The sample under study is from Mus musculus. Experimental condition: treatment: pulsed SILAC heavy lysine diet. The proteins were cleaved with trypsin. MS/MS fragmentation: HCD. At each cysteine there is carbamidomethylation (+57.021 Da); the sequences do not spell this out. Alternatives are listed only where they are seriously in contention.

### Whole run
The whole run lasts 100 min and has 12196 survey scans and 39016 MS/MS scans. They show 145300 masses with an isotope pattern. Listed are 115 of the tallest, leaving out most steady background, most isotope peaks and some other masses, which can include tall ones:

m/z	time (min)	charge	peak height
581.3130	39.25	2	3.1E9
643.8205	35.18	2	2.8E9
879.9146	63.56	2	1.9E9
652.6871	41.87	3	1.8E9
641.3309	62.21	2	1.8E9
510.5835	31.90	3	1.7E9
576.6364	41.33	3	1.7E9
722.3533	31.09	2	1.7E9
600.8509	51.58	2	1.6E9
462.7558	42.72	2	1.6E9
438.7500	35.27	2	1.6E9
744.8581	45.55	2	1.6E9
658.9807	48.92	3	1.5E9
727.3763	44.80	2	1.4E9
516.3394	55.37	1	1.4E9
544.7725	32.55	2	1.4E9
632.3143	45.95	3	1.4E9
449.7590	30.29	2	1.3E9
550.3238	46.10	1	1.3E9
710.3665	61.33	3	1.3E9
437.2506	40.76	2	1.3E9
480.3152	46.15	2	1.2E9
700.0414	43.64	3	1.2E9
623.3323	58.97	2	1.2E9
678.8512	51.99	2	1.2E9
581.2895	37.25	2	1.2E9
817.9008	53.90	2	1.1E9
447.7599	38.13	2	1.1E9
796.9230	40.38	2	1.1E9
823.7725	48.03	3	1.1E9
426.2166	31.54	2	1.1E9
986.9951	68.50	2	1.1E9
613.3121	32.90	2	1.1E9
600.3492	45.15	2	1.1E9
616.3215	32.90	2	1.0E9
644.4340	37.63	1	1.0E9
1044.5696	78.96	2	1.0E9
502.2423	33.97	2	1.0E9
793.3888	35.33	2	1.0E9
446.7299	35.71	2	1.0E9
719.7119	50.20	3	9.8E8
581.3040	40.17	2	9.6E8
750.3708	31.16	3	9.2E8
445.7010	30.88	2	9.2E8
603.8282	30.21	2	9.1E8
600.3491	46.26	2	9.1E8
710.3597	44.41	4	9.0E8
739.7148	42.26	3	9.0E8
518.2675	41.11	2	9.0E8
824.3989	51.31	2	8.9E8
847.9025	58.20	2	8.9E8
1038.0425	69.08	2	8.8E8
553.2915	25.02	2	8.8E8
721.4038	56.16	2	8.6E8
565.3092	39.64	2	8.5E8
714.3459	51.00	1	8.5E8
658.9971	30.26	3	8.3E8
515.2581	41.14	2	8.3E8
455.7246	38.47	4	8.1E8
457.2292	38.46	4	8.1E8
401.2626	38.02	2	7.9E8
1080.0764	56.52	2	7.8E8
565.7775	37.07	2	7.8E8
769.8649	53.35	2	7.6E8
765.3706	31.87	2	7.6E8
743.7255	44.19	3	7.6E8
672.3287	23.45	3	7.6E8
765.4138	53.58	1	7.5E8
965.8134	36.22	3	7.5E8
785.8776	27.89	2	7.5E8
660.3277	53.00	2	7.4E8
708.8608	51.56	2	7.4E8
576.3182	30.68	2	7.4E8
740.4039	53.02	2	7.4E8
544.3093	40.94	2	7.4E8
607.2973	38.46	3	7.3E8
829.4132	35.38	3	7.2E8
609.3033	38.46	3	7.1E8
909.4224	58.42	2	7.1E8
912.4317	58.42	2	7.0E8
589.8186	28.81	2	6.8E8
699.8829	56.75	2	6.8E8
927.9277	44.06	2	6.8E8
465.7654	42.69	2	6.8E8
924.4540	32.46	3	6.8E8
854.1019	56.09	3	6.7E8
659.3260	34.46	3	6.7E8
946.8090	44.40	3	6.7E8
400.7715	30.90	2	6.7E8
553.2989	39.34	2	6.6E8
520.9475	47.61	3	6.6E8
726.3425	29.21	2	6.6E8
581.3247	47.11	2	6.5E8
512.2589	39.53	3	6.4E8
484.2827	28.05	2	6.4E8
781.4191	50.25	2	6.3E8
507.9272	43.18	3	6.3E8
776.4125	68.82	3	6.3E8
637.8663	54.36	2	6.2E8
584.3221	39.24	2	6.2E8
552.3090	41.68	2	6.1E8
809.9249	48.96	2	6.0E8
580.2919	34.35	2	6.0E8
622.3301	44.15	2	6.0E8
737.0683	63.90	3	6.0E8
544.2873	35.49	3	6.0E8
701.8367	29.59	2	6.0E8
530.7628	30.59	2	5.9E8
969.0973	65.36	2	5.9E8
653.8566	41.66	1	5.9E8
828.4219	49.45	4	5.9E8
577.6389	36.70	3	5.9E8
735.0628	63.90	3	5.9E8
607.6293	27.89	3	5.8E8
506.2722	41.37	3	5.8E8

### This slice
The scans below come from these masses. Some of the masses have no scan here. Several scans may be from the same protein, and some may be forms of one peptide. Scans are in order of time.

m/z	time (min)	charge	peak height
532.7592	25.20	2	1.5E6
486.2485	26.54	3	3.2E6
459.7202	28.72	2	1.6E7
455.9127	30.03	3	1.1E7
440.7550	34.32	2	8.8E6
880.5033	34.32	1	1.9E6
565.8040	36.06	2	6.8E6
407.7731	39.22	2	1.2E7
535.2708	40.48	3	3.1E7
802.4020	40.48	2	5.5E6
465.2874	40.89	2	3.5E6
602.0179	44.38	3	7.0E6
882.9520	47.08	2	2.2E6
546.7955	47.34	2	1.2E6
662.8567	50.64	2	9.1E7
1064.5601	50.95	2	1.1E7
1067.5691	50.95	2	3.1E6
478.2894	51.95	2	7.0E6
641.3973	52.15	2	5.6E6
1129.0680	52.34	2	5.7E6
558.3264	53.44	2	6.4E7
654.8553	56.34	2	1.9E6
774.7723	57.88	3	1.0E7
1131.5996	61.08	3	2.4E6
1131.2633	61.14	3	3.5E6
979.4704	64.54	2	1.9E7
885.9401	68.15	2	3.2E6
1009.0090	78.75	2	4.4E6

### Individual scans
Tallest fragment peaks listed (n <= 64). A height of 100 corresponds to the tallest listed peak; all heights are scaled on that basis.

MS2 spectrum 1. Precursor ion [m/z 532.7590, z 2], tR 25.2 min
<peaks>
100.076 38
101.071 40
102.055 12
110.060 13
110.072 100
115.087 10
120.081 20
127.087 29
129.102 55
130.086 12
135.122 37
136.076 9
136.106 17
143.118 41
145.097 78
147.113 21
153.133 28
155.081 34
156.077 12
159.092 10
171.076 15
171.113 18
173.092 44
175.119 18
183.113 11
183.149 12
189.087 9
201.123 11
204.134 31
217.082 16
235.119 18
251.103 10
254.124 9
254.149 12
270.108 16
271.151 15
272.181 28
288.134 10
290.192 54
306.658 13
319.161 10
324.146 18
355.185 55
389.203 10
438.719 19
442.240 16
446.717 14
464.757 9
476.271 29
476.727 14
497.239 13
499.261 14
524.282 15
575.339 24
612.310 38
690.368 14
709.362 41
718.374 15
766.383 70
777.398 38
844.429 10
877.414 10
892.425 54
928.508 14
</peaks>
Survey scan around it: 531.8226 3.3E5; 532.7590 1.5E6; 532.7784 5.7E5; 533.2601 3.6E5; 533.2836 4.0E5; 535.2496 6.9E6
Assignments: y1 153.133 | y2 290.192 | y3 476.271 | y4 575.339 | y5 690.368 | y6 777.398 | y6^2 389.203 | y7 892.425 | y7^2 446.717 | y8^2 497.239 | b2 173.092 | y1-18 135.122 | y1-17 136.106 | y2-18 272.181 | b2-18 155.081 | b3-18 270.108 | a2 145.097 | immonium H 110.072 | immonium W 159.092
Candidate peptides:
- ATDSDVWHK[Label:13C(6)] | 99%
Source protein: Titin (Ttn, A2ASS6)

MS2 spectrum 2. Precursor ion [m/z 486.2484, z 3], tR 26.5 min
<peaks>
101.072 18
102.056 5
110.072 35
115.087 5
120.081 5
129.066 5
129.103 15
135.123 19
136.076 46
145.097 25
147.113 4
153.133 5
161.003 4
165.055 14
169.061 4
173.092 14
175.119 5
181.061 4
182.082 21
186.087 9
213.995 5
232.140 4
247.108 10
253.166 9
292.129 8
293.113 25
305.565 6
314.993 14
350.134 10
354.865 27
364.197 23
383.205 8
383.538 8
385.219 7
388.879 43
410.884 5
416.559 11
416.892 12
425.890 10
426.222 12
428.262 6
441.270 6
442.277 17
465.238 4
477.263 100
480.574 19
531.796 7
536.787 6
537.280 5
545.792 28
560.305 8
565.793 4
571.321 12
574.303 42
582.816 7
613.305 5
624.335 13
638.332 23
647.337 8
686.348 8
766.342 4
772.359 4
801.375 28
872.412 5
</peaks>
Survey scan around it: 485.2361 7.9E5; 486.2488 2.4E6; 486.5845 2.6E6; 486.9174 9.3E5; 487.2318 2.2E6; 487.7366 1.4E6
Assignments: y1 182.082 | b3 385.219 | b8^2 477.263 | b9^2 545.792 | b10^2 574.303 | b11^2 638.332 | y2-18 292.129 | y2-17 293.113 | y3-17 350.134 | b2-17 253.166 | b9-18^2 536.787 | b9-17^2 537.280 | b10-17^2 565.793 | p-17^3 480.574 | internal-GQ 186.087 | immonium Q 101.072 | immonium H 110.072 | immonium Y 136.076
Candidate peptides:
- IRDSLRPDHGQY | 99%
Source protein: Titin (Ttn, A2ASS6)

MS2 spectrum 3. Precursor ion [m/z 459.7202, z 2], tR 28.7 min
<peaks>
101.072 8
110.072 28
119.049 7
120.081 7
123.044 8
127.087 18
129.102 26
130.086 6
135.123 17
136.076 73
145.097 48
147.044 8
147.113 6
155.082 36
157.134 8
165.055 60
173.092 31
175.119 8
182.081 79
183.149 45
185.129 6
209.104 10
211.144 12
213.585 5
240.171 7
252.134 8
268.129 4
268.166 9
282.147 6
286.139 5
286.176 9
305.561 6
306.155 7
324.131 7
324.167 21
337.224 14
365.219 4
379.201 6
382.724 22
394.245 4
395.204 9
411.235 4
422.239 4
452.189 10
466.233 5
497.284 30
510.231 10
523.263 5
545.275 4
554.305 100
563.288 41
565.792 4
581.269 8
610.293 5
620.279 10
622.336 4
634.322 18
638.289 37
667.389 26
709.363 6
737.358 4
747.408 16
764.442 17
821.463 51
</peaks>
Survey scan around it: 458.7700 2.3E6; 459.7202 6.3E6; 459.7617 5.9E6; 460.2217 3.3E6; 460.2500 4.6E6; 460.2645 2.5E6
Assignments: y1 182.081 | b3 324.167 | b4 395.204 | b5 510.231 | b6 581.269 | b7 638.289 | b8 737.358 | b3-18 306.155 | b7-18 620.279 | a7 610.293 | a8 709.363 | internal-HAD 324.131 | immonium H 110.072 | immonium Y 136.076
Candidate peptides:
- SVHADAGVY | 99%
Source protein: Titin (Ttn, A2ASS6)

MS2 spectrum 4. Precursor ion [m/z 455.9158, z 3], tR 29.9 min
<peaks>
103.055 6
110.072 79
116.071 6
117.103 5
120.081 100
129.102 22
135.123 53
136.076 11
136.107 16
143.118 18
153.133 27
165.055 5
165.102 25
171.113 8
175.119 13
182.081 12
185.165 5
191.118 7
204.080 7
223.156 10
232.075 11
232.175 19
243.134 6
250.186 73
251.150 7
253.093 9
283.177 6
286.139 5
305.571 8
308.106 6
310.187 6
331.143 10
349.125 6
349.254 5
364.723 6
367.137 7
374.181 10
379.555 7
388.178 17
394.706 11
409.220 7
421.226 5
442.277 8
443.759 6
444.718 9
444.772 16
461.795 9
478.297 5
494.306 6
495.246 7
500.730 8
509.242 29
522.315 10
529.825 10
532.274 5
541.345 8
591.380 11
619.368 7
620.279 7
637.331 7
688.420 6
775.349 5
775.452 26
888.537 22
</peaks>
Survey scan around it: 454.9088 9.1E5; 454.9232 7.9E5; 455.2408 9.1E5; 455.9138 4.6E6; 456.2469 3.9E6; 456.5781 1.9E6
Assignments: y1 153.133 | y2 250.186 | y3 349.254 | y4 478.297 | y5 591.380 | y6^2 364.723 | y8^2 443.759 | y10^3 379.555 | b3 367.137 | b7 775.349 | b7^2 388.178 | b8^2 444.718 | b9^2 509.242 | y1-18 135.123 | y1-17 136.107 | y2-18 232.175 | b3-18 349.125 | b6-18 620.279 | b9-17^2 500.730 | internal-HISA 409.220 | immonium H 110.072
Candidate peptides:
- NDHISAHLEVPK[Label:13C(6)] | 90%
Source protein: Titin (Ttn, A2ASS6)

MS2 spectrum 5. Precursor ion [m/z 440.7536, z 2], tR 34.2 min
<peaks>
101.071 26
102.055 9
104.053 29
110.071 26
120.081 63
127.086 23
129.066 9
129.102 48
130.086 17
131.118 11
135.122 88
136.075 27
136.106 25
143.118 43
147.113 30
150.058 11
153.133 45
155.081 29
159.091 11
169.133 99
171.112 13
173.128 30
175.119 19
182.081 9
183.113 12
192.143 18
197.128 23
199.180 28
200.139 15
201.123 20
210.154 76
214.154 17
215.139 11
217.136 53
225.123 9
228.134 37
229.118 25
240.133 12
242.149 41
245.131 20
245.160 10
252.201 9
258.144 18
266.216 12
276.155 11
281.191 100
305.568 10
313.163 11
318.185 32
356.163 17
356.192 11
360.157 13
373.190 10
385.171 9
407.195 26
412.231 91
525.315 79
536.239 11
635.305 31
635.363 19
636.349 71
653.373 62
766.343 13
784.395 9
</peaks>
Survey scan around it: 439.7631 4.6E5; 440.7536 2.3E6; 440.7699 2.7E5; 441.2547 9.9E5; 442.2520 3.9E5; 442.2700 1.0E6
Assignments: y1 153.133 | y2 210.154 | y3 281.191 | y4 412.231 | y5 525.315 | y6 653.373 | b3 228.134 | b4 356.192 | y1-18 135.122 | y1-17 136.106 | y2-18 192.143 | y6-17 636.349 | a3 200.139 | internal-QIM 373.190 | immonium Q 101.071 | immonium M 104.053
Candidate peptides:
- GGIQIMAGK[Label:13C(6)] | 99%
Source protein: Titin (Ttn, A2ASS6)

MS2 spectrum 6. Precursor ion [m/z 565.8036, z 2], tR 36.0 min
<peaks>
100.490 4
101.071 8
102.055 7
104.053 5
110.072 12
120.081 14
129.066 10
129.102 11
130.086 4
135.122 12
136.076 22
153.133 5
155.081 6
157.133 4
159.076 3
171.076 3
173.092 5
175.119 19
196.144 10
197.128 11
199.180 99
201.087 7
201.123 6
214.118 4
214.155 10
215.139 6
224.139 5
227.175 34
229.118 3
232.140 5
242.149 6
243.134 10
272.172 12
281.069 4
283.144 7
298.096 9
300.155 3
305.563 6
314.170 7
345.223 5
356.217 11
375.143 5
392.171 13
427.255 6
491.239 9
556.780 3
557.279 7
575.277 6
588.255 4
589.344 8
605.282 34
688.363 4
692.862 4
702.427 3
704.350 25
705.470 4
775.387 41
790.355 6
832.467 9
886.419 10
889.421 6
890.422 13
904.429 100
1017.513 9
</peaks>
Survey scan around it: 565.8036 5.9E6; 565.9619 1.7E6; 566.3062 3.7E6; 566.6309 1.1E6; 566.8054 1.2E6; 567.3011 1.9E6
Assignments: y1 175.119 | y2 232.140 | y3 392.171 | y4 491.239 | y5 605.282 | y6 704.350 | y7 775.387 | y8 904.429 | y9 1017.513 | b2 227.175 | b3 356.217 | b4 427.255 | y3-17 375.143 | y5-17 588.255 | y8-18 886.419 | a2 199.180 | internal-EA-28 173.092 | internal-EA 201.087 | internal-VN 214.118 | internal-IE-28 215.139 | internal-IE 243.134 | internal-EAV 300.155 | internal-IEA 314.170 | immonium E 102.055
Candidate peptides:
- IIEAVNVCGR | 99%
Source protein: Titin (Ttn, A2ASS6)

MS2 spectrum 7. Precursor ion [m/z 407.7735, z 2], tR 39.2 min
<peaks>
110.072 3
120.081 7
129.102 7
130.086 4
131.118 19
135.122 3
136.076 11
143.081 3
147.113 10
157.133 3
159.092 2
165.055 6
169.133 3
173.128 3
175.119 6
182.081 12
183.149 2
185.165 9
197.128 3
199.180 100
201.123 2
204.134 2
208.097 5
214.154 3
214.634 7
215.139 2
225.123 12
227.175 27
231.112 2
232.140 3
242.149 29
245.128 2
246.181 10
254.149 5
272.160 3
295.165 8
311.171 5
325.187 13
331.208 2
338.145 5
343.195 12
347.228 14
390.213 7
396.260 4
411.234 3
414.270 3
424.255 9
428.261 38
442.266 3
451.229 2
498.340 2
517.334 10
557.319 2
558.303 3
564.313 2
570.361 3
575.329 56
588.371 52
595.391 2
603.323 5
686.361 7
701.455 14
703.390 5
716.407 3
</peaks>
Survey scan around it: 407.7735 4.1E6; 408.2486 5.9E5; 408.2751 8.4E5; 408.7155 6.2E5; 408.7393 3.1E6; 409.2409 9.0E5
Assignments: y1 147.113 | y2 246.181 | y3 347.228 | y5 517.334 | y6 588.371 | y7 701.455 | b2 227.175 | y1-18 129.102 | y1-17 130.086 | y6-18 570.361 | a2 199.180 | internal-LAG 242.149 | internal-GIT-18 254.149 | internal-GIT 272.160 | internal-AGIT 343.195
Candidate peptides:
- LLAGITVK | 99%
Source protein: Titin (Ttn, A2ASS6)

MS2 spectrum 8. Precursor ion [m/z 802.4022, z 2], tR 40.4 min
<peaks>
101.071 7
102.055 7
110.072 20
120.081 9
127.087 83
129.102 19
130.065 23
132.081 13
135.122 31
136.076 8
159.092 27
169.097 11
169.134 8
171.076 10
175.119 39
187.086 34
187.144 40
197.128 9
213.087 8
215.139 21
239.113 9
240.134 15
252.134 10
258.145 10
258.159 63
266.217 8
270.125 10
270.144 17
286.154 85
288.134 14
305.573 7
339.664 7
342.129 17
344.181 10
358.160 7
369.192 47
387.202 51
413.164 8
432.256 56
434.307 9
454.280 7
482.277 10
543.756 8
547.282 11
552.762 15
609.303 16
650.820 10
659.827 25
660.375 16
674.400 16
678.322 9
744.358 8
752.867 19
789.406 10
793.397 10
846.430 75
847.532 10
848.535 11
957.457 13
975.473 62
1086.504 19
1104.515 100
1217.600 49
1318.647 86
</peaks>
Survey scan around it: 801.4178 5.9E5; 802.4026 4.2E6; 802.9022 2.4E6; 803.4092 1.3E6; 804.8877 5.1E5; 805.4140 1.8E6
Assignments: y1 175.119 | y3 432.256 | y4 547.282 | y6 789.406 | y7 846.430 | y8 975.473 | y9 1104.515 | y9^2 552.762 | y10 1217.600 | y10^2 609.303 | y11 1318.647 | y11^2 659.827 | y12^2 752.867 | b2 286.154 | b3 387.202 | b11^2 650.820 | y8-18 957.457 | y9-18 1086.504 | y9-18^2 543.756 | y12-17^2 744.358 | b3-18 369.192 | b4-18 482.277 | a2 258.159 | p-18^2 793.397 | internal-TI-28 187.144 | internal-TI-18 197.128 | internal-TI 215.139 | internal-KE-18 240.134 | internal-KE 258.145 | internal-WT-18 270.125 | internal-WT 288.134 | internal-TIE 344.181 | internal-ELD 358.160 | immonium E 102.055 | immonium W 159.092
Candidate peptides:
- VWTIEEGELDKER | 99%
Source protein: Titin (Ttn, A2ASS6)

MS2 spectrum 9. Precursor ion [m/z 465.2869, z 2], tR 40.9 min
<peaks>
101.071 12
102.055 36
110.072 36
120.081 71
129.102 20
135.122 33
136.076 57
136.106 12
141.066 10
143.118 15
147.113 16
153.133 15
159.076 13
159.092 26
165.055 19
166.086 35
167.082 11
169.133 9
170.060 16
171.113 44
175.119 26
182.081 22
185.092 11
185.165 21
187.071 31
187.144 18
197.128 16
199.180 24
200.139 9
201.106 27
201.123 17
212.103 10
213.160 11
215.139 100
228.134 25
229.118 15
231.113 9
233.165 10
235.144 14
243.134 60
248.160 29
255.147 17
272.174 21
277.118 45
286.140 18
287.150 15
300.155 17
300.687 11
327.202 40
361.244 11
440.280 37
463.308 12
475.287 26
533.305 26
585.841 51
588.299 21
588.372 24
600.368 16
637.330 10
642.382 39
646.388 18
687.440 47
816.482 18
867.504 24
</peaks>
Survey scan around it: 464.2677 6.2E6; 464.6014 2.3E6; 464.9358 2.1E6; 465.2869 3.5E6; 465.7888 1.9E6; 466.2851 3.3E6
Assignments: y1 147.113 | y2 248.160 | y3 361.244 | y4 475.287 | y5 588.372 | y6 687.440 | y7 816.482 | b2 243.134 | y1-18 129.102 | a2 215.139 | internal-VIN 327.202 | immonium E 102.055
Candidate peptides:
- LEVINITK | 99%
Source protein: Titin (Ttn, A2ASS6)

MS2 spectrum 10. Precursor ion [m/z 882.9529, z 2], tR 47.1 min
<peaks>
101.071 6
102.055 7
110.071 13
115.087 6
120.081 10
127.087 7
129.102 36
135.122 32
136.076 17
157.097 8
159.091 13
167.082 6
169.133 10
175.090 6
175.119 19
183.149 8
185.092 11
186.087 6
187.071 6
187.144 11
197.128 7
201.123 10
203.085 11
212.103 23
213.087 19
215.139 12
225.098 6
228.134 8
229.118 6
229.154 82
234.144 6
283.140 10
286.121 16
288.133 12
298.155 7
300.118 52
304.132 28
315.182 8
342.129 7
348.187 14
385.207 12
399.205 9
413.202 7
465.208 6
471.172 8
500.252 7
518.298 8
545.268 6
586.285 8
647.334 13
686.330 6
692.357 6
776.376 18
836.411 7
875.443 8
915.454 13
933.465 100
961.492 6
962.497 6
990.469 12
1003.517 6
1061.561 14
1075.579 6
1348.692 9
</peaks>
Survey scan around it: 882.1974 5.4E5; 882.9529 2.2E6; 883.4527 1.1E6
Assignments: y2 234.144 | y4 348.187 | y8 836.411 | y9 933.465 | y10 1061.561 | y12 1348.692 | b2 203.085 | b3 304.132 | y1-18 129.102 | y9-18 915.454 | b3-18 286.121 | b4-18 399.205 | b5-18 500.252 | b6-18 686.330 | a2 175.090 | internal-PPLYD 586.285 | immonium Y 136.076 | immonium W 159.091
Candidate peptides:
- AMTITWKPPLYDGGSK | 99%
Source protein: Titin (Ttn, A2ASS6)

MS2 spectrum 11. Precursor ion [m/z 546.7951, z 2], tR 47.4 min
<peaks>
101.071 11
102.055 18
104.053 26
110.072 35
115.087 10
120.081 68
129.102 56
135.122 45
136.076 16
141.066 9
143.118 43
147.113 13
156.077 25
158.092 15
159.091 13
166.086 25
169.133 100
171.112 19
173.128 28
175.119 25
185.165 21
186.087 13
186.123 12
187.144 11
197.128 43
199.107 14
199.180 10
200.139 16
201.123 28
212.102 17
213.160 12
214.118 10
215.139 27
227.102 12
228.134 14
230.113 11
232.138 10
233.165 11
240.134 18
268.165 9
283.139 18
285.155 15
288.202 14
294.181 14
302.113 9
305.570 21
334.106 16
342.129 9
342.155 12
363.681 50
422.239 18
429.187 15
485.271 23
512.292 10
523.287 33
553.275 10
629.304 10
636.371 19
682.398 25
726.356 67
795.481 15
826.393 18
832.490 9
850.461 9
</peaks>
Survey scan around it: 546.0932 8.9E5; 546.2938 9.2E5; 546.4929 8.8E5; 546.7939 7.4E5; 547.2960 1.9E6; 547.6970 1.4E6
Assignments: y1 156.077 | y2 342.155 | y3 429.187 | y5 629.304 | y6 726.356 | y6^2 363.681 | b2 171.112 | b3 268.165 | a2 143.118 | internal-PVP 294.181 | immonium H 110.072 | immonium W 159.091
Candidate peptides:
- AVPVPTVSWH | 99%
Source protein: Titin (Ttn, A2ASS6)

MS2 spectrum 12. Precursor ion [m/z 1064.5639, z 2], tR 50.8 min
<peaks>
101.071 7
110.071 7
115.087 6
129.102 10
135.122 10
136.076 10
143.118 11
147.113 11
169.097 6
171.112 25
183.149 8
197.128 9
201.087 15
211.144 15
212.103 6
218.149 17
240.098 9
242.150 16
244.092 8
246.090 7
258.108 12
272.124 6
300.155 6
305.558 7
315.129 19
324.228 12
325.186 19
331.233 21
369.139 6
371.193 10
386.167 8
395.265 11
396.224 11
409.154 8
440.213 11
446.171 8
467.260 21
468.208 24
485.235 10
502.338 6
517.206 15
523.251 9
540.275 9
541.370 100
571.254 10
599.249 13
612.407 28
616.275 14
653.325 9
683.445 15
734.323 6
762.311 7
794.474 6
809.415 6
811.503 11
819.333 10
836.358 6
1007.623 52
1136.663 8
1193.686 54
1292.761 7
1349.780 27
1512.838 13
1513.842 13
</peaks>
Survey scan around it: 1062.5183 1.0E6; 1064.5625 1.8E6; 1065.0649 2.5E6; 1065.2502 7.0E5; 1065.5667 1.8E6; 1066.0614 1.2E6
Assignments: y1 147.113 | y2 218.149 | y3 331.233 | y5 541.370 | y6 612.407 | y7 683.445 | y8 811.503 | y10 1007.623 | y11 1136.663 | y12 1193.686 | y13 1292.761 | y14 1349.780 | y15 1512.838 | b2 171.112 | b3 242.150 | b4 371.193 | b5 485.235 | b6 616.275 | b8 836.358 | y1-18 129.102 | y8-17 794.474 | b5-17 468.208 | b6-17 599.249 | b7-17 762.311 | b8-17 819.333 | a2 143.118 | internal-AP 169.097 | internal-PI-28 183.149 | internal-PV 197.128 | internal-AE 201.087 | internal-PI 211.144 | internal-EN 244.092 | internal-NM 246.090 | internal-AAE 272.124 | internal-AEN 315.129 | internal-PII 324.228 | internal-PVQ 325.186 | internal-AAEN 386.167 | internal-APII 395.265 | internal-PVQA 396.224 | internal-NMY 409.154 | internal-AENM 446.171 | internal-PVQAA 467.260 | immonium Q 101.071 | immonium Y 136.076 | y15+i 1513.842
Candidate peptides:
- VAAENMYGVGEPVQAAPIIAK | 99%
Source protein: Titin (Ttn, A2ASS6)

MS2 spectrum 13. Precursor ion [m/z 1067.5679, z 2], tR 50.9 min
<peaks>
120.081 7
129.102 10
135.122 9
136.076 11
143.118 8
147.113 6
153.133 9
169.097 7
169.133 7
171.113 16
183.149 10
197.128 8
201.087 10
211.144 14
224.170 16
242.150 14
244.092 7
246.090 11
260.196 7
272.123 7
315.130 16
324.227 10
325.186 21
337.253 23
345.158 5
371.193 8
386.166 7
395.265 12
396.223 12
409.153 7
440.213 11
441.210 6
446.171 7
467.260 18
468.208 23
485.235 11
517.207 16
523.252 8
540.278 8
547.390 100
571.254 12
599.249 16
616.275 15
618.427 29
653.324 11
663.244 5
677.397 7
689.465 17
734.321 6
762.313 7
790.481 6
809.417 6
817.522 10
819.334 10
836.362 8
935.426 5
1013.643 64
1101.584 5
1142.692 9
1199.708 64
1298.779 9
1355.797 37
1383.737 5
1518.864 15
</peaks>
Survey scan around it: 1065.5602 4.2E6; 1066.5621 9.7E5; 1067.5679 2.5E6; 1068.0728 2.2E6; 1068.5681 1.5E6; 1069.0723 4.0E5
Against scan 12, this peptide measures about 6.01 Da heavier. Recurring here: scan 12's b2, b3, b4, b5, b6 and b8. Moved by the same mass: that scan's y5 to 547.390, y6 to 618.427, y7 to 689.465, y8 to 817.522, y10 to 1013.643.
Assignments: y1 153.133 | y2 224.170 | y3 337.253 | y5 547.390 | y6 618.427 | y7 689.465 | y8 817.522 | y10 1013.643 | y11 1142.692 | y12 1199.708 | y13 1298.779 | y14 1355.797 | y15 1518.864 | b2 171.113 | b3 242.150 | b4 371.193 | b5 485.235 | b6 616.275 | b8 836.362 | b9 935.426 | y1-18 135.122 | b5-17 468.208 | b6-17 599.249 | b7-17 762.313 | b8-17 819.334 | a2 143.118 | internal-AP 169.097 | internal-PV-28 169.133 | internal-PI-28 183.149 | internal-PV 197.128 | internal-AE 201.087 | internal-PI 211.144 | internal-EN 244.092 | internal-NM 246.090 | internal-AAE 272.123 | internal-AEN 315.130 | internal-PII 324.227 | internal-PVQ 325.186 | internal-AAEN 386.166 | internal-APII 395.265 | internal-PVQA 396.223 | internal-NMY 409.153 | internal-AENM 446.171 | internal-PVQAA 467.260 | immonium Y 136.076
Candidate peptides:
- VAAENMYGVGEPVQAAPIIAK[Label:13C(6)] | 99%
Source protein: Titin (Ttn, A2ASS6)

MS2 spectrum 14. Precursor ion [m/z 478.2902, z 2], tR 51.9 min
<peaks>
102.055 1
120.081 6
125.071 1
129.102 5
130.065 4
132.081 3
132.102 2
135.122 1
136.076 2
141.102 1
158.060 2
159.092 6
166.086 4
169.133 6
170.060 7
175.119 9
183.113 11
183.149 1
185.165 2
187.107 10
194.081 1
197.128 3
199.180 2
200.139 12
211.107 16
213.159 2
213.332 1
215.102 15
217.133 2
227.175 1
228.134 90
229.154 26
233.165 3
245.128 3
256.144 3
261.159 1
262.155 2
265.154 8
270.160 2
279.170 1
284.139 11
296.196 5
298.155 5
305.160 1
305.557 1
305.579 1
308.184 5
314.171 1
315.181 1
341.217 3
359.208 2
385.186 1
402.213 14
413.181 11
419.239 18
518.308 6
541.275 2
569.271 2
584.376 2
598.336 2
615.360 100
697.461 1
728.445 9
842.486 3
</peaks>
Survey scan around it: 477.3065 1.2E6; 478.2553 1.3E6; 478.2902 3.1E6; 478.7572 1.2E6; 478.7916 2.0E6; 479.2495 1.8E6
Assignments: y1 175.119 | y3 419.239 | y4 518.308 | y5 615.360 | y5^2 308.184 | y6 728.445 | y7 842.486 | b2 228.134 | b3 341.217 | y2-17 305.160 | y3-17 402.213 | y5-17 598.336 | b2-17 211.107 | a2 200.139 | internal-PV-28 169.133 | internal-PV 197.128 | internal-PF-28 217.133 | internal-PF 245.128 | immonium F 120.081
Candidate peptides:
- LNIPVPFR | 99%
Source protein: Titin (Ttn, A2ASS6)

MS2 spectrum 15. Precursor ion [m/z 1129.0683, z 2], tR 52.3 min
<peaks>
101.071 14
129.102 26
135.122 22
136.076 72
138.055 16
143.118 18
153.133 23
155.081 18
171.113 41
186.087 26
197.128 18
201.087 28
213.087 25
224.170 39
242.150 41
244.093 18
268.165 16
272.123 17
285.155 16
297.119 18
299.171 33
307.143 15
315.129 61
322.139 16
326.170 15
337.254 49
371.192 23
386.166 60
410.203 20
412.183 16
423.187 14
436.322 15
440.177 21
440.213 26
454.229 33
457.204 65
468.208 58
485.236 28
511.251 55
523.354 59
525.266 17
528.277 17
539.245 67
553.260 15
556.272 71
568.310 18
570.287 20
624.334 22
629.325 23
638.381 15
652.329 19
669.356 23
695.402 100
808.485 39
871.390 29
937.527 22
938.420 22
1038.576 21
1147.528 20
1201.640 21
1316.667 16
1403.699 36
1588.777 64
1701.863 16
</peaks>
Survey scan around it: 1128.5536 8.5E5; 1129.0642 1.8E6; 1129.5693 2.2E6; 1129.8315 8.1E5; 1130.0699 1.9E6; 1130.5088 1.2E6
Assignments: y1 153.133 | y2 224.170 | y3 337.254 | y4 436.322 | y5 523.354 | y6 638.381 | y7 695.402 | y8 808.485 | y9 937.527 | y10 1038.576 | y11 1201.640 | y12 1316.667 | y13 1403.699 | y15 1588.777 | y16 1701.863 | b2 171.113 | b3 242.150 | b4 371.192 | b5 485.236 | b6 556.272 | b7 669.356 | y1-18 135.122 | b5-17 468.208 | b6-17 539.245 | b7-17 652.329 | a2 143.118 | a6 528.277 | internal-NA 186.087 | internal-AE 201.087 | internal-EN 244.093 | internal-AAE 272.123 | internal-AEN-18 297.119 | internal-NAI 299.171 | internal-AEN 315.129 | internal-AAEN 386.166 | immonium Q 101.071 | immonium Y 136.076
Candidate peptides:
- VAAENAIGQSDYTEIGDSVLAK[Label:13C(6)] | 99%
Source protein: Titin (Ttn, A2ASS6)

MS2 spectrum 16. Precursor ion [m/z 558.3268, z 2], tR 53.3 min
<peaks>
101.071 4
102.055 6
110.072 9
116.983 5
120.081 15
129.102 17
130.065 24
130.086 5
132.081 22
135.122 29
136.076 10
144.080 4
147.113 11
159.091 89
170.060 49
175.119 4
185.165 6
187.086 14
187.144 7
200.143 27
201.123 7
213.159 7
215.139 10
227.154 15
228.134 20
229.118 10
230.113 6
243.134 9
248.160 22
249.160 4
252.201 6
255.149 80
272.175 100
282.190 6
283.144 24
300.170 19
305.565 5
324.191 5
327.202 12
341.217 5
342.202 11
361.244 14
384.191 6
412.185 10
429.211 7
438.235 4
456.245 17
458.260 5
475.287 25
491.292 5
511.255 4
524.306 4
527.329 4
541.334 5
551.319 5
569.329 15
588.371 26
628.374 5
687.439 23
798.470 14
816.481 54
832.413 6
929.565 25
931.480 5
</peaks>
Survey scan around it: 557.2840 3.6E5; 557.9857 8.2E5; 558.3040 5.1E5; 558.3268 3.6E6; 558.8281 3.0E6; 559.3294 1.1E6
Relative to scan 9, the neutral mass is about 186.08 Da heavier. The peaks in common include scan 9's y1, y2, y3, y4, y5, y6 and y7. Shifted by that mass: that scan's b2 to 429.211 (b3 here).
Assignments: y1 147.113 | y2 248.160 | y3 361.244 | y4 475.287 | y5 588.371 | y6 687.439 | y7 816.481 | y8 929.565 | b2 300.170 | b3 429.211 | y1-18 129.102 | y1-17 130.086 | y4-17 458.260 | y7-18 798.470 | a2 272.175 | internal-VI-28 185.165 | internal-IT-28 187.144 | internal-EV-28 201.123 | internal-VI 213.159 | internal-IT 215.139 | internal-IN 228.134 | internal-EV 229.118 | internal-LE 243.134 | internal-LEV-18 324.191 | internal-VIN 327.202 | internal-INI 341.217 | internal-LEV 342.202 | internal-EVIN 456.245 | immonium E 102.055 | immonium W 159.091
Candidate peptides:
- WLEVINITK | 99%
Source protein: Titin (Ttn, A2ASS6)

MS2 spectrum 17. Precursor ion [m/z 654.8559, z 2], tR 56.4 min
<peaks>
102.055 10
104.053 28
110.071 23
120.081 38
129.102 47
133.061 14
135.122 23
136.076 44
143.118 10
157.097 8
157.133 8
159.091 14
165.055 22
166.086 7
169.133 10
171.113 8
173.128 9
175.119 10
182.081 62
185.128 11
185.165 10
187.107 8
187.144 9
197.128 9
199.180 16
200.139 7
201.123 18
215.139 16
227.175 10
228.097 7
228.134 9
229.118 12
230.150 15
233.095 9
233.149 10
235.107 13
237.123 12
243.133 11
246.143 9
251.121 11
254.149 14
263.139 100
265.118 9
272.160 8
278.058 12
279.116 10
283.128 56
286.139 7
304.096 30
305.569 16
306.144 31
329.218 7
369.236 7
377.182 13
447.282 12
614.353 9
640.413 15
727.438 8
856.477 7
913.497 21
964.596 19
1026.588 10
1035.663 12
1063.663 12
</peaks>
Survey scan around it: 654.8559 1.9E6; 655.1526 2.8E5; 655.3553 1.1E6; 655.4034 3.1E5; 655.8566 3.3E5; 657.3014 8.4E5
Assignments: y1 182.081 | y2 283.128 | b2 230.150 | b3 329.218 | b6 614.353 | b7 727.438 | b8 856.477 | b9 913.497 | b10 1026.588 | y2-18 265.118 | internal-GLT-18 254.149 | internal-GLT 272.160 | internal-DGL 286.139 | immonium E 102.055 | immonium Y 136.076
Candidate peptides:
- TKVDGLLEGLTY | 99%
Source protein: Titin (Ttn, A2ASS6)

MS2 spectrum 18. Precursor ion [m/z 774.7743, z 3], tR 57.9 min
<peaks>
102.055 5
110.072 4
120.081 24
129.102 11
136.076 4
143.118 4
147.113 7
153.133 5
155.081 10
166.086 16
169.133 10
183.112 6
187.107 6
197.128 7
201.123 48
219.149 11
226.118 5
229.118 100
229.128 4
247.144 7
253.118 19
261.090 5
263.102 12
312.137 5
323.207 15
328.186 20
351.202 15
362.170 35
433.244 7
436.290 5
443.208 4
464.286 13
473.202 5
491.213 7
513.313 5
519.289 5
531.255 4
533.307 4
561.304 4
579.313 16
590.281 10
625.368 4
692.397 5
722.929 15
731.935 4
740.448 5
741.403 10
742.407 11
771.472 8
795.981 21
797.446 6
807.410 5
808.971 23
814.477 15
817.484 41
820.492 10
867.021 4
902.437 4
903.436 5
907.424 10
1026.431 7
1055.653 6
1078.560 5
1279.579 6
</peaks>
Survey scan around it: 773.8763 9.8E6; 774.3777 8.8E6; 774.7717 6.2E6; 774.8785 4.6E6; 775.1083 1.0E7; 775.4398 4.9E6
Assignments: y1 147.113 | y4 519.289 | y7 814.477 | y9 1055.653 | y13^2 740.448 | y15^2 817.484 | y16^2 867.021 | b2 229.118 | b3 328.186 | b5 590.281 | y1-18 129.102 | y7-17 797.446 | y13-17^2 731.935 | y15-17^2 808.971 | a2 201.123 | internal-PG 155.081 | internal-VP-28 169.133 | internal-VP 197.128 | internal-VF-28 219.149 | internal-VF 247.144 | internal-FD 263.102 | internal-VPGP 351.202 | internal-VFD 362.170 | internal-PGPVL 464.286 | internal-EVFD 491.213 | internal-PGPVLD 579.313 | immonium E 102.055 | immonium F 120.081
Candidate peptides:
- VEVFDVPGPVLDLKPVVTN[Deamidated]RK | 25%
- VEVFDVPGPVLDLKPVVTNR[Deamidated]K | 10%
The site of the modification is ambiguous.
Source protein: Titin (Ttn, A2ASS6), if the peptide is right

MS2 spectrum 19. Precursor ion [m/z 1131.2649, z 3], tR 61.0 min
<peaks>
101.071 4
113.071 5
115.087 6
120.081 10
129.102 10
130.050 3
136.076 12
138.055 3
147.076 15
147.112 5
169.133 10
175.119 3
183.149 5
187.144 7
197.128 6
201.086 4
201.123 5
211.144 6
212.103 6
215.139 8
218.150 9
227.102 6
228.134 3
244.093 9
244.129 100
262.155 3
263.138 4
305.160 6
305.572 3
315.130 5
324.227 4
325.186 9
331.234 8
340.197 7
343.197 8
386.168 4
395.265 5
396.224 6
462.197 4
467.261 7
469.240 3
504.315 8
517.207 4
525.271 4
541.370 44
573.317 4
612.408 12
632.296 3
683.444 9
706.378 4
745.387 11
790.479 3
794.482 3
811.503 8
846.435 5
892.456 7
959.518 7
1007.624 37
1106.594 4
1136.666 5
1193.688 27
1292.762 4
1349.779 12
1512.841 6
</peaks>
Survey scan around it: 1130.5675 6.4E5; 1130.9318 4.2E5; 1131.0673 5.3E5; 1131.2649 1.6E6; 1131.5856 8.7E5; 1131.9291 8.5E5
Assignments: y1 147.112 | y2 218.150 | y3 331.234 | y5 541.370 | y6 612.408 | y7 683.444 | y8 811.503 | y10 1007.624 | y10^2 504.315 | y11 1136.666 | y12 1193.688 | y13 1292.762 | y14 1349.779 | y15 1512.841 | b2 215.139 | b7 846.435 | b8 959.518 | b9 1106.594 | y1-18 129.102 | y2-17 201.123 | y8-17 794.482 | b2-18 197.128 | a2 187.144 | internal-PI-28 183.149 | internal-AE 201.086 | internal-PI 211.144 | internal-PN 212.103 | internal-EP 227.102 | internal-VQ 228.134 | internal-PII 324.227 | internal-PVQ 325.186 | internal-PNK 340.197 | internal-APII 395.265 | internal-PVQA 396.224 | internal-PVQAA 467.261 | internal-PNKE 469.240 | internal-PNKEYI 745.387 | immonium Q 101.071 | immonium F 120.081 | immonium Y 136.076
Candidate peptides:
- LTPNKEYIFRVAAEN[Deamidated]MYGVGEPVQAAPIIAK isolated at M+1 | 80%
- LTPNKEYIFRVAAENMYGVGEPVQAAPIIAK isolated at M+2 | 10%
Deamidation and a 13C precursor both add about 1 Da.
Source protein: Titin (Ttn, A2ASS6)

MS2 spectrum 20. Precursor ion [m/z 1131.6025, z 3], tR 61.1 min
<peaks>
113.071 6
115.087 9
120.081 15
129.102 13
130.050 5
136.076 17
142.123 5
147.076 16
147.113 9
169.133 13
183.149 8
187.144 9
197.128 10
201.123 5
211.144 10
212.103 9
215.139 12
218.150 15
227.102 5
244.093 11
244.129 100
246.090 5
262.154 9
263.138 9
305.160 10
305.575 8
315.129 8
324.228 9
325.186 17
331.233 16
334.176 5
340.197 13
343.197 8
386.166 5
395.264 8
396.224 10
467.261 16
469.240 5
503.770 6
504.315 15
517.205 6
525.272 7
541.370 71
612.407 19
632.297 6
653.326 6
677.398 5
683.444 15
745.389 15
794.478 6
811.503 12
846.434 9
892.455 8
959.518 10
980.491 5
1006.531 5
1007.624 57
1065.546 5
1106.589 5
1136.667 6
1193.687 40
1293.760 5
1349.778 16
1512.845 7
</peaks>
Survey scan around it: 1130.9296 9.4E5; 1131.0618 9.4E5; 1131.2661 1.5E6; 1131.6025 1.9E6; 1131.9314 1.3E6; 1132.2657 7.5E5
Assignments: y1 147.113 | y2 218.150 | y3 331.233 | y5 541.370 | y6 612.407 | y7 683.444 | y8 811.503 | y10 1007.624 | y10^2 504.315 | y11 1136.667 | y12 1193.687 | y14 1349.778 | y15 1512.845 | b2 215.139 | b7 846.434 | b8 959.518 | b9 1106.589 | y1-18 129.102 | y2-17 201.123 | y8-17 794.478 | b2-18 197.128 | a2 187.144 | internal-PI-28 183.149 | internal-PI 211.144 | internal-PN 212.103 | internal-EP 227.102 | internal-EN 244.093 | internal-NM 246.090 | internal-AEN 315.129 | internal-PII 324.228 | internal-PVQ 325.186 | internal-PNK 340.197 | internal-AAEN 386.166 | internal-APII 395.264 | internal-PVQA 396.224 | internal-PVQAA 467.261 | internal-PNKE 469.240 | internal-PNKEYI 745.389 | immonium F 120.081 | immonium Y 136.076
Candidate peptides:
- LTPNKEYIFRVAAENMYGVGEPVQAAPIIAK isolated at M+3 | 65%
- LTPNKEYIFRVAAEN[Deamidated]MYGVGEPVQAAPIIAK isolated at M+2 | 30%
Deamidation and a 13C precursor both add about 1 Da.
Source protein: Titin (Ttn, A2ASS6)

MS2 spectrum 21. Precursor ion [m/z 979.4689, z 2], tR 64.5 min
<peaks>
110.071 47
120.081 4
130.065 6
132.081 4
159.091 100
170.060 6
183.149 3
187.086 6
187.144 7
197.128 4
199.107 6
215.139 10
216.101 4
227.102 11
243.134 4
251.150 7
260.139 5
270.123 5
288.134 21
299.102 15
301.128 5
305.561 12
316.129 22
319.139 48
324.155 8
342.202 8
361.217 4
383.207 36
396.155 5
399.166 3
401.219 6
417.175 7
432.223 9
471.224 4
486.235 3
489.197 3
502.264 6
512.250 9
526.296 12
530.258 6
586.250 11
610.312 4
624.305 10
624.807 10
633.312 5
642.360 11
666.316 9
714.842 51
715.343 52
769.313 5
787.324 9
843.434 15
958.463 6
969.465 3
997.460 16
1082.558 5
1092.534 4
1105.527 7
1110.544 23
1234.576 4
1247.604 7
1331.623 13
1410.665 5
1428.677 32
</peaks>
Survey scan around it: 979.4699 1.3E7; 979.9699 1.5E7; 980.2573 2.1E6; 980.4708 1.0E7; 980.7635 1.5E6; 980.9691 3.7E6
Assignments: y2 319.139 | y3 432.223 | y5 642.360 | y8 843.434 | y9 958.463 | y10 1105.527 | y11 1234.576 | y12 1331.623 | y12^2 666.316 | y13 1428.677 | y13^2 714.842 | b2 215.139 | b3 401.219 | b4 530.258 | y2-18 301.128 | y13-18 1410.665 | b2-18 197.128 | b3-18 383.207 | b4-18 512.250 | a2 187.144 | a4 502.264 | internal-EP-28 199.107 | internal-EP 227.102 | internal-LH 251.150 | internal-TW-28 260.139 | internal-TW-18 270.123 | internal-TW 288.134 | internal-WE 316.129 | internal-EPP 324.155 | internal-TWE-18 399.166 | internal-TWE 417.175 | internal-PPEF 471.224 | internal-PEFD 489.197 | internal-PPEFD 586.250 | immonium H 110.071 | immonium F 120.081 | immonium W 159.091 | y13^2+i 715.343
Candidate peptides:
- LTWEPPEFDGGSPILHY | 99%
Source protein: Titin (Ttn, A2ASS6)

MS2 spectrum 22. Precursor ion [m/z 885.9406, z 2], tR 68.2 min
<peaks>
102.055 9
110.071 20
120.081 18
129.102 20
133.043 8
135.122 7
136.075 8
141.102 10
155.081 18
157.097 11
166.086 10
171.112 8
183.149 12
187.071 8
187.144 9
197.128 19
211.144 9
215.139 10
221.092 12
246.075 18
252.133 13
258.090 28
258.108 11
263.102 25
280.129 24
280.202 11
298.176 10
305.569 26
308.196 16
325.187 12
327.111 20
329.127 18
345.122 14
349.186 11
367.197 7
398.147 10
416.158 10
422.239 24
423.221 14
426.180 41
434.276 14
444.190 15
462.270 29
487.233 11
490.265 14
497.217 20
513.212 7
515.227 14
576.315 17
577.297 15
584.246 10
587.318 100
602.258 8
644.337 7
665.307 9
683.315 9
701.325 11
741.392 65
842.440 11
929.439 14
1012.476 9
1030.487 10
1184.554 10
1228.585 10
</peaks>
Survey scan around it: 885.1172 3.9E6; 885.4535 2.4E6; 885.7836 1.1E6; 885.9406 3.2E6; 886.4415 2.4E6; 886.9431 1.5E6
Assignments: y1 166.086 | y2 280.129 | y4 490.265 | y5 587.318 | y6 644.337 | y7 741.392 | y8 842.440 | b3 329.127 | b4 416.158 | b5 515.227 | b6 602.258 | b7 701.325 | b9 929.439 | b10 1030.487 | b12 1184.554 | y2-17 263.102 | b4-18 398.147 | b5-18 497.217 | b6-18 584.246 | b7-18 683.315 | b10-18 1012.476 | a2 141.102 | a5 487.233 | internal-PG 155.081 | internal-PI-28 183.149 | internal-PI 211.144 | internal-PGP 252.133 | internal-PC 258.090 | internal-PPI 308.196 | internal-PIN 325.187 | internal-PCS-18 327.111 | internal-PCS 345.122 | internal-PGPP 349.186 | internal-PPIN 422.239 | internal-PCSV 444.190 | internal-PGPPI 462.270 | internal-PGPPIN 576.315 | immonium F 120.081 | immonium C(cam) 133.043
Candidate peptides:
- APCSVSVLDTPGPPINF | 99%
Source protein: Titin (Ttn, A2ASS6)

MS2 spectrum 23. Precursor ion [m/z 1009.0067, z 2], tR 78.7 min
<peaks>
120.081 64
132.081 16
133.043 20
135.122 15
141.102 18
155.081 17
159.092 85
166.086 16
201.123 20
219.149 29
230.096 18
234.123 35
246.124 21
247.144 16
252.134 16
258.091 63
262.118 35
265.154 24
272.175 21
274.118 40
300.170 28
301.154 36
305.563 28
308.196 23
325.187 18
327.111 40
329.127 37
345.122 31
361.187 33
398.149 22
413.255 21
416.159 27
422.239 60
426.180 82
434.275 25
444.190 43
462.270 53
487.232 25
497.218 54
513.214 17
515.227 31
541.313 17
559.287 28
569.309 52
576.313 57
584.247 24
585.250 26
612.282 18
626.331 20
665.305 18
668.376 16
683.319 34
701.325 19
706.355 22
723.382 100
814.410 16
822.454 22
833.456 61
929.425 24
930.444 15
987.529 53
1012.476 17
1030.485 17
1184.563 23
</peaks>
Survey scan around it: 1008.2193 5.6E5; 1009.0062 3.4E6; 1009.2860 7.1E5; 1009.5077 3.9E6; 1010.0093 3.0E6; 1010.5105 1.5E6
Against scan 22, this peptide measures about 246.13 Da heavier. Recurring here: scan 22's b3, b4, b5, b7, b10, b12 and y1. Shifted by that mass: that scan's y5 to 833.456 (y7 here), y7 to 987.529 (y9 here).
Assignments: y1 166.086 | y2 265.154 | y7 833.456 | y9 987.529 | b3 329.127 | b4 416.159 | b5 515.227 | b7 701.325 | b8 814.410 | b10 1030.485 | b12 1184.563 | y2-18 247.144 | b4-18 398.149 | b5-18 497.218 | b6-18 584.247 | b7-18 683.319 | b10-18 1012.476 | a2 141.102 | a5 487.232 | internal-PGP 252.134 | internal-PPI 308.196 | internal-PIN 325.187 | internal-PCS-18 327.111 | internal-PCS 345.122 | internal-NFV 361.187 | internal-PPIN 422.239 | internal-PCSV 444.190 | internal-PGPPI 462.270 | internal-PPINF 569.309 | internal-PGPPIN 576.313 | internal-PPINFV 668.376 | immonium F 120.081 | immonium C(cam) 133.043
Candidate peptides:
- APCSVSVLDTPGPPINFVF | 99%
Source protein: Titin (Ttn, A2ASS6)

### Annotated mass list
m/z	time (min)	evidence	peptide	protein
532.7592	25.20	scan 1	ATDSDVWHK[Label:13C(6)]	Ttn
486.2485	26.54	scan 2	IRDSLRPDHGQY	Ttn
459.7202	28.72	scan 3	SVHADAGVY	Ttn
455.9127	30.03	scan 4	NDHISAHLEVPK[Label:13C(6)]	Ttn
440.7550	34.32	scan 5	GGIQIMAGK[Label:13C(6)]	Ttn
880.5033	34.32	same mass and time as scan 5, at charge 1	GGIQIMAGK[Label:13C(6)]	Ttn
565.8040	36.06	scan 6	IIEAVNVCGR	Ttn
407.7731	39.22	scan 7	LLAGITVK	Ttn
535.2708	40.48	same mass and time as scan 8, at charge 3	VWTIEEGELDKER	Ttn
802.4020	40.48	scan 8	VWTIEEGELDKER	Ttn
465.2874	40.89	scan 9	LEVINITK	Ttn
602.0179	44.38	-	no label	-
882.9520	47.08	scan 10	AMTITWKPPLYDGGSK	Ttn
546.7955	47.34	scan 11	AVPVPTVSWH	Ttn
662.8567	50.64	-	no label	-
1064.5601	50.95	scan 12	VAAENMYGVGEPVQAAPIIAK	Ttn
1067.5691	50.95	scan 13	VAAENMYGVGEPVQAAPIIAK[Label:13C(6)]	Ttn
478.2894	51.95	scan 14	LNIPVPFR	Ttn
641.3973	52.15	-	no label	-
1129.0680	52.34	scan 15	VAAENAIGQSDYTEIGDSVLAK[Label:13C(6)]	Ttn
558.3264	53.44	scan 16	WLEVINITK	Ttn
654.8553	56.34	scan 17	TKVDGLLEGLTY	Ttn
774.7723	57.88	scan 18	VEVFDVPGPVLDLKPVVTN[Deamidated]RK (only a guess)	Ttn, if the peptide is right
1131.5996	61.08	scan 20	LTPNKEYIFRVAAENMYGVGEPVQAAPIIAK isolated at M+3 (uncertain)	Ttn
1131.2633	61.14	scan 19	LTPNKEYIFRVAAEN[Deamidated]MYGVGEPVQAAPIIAK isolated at M+1 (uncertain)	Ttn
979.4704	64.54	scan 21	LTWEPPEFDGGSPILHY	Ttn
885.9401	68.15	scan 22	APCSVSVLDTPGPPINF	Ttn
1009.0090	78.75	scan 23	APCSVSVLDTPGPPINFVF	Ttn

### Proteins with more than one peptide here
- Scans 1, 2, 3, 4, 5, 6, 7, 8, 9, 10, 11, 12, 13, 14, 15, 16, 17, 19, 20, 21, 22 and 23: 20 peptides of Titin (Ttn, A2ASS6). These scans cover residues 15485-15492, 15551-15560, 15613-15621, 15636-15666, 15878-15886, 15946-15967, 16193-16210, 16226-16246, 16287-16303, 16384-16399, 16557-16568, 16581-16599, 16750-16761, 16901-16909 and 16926-16938 of its 35213 residues. Scan 18 may belong here too.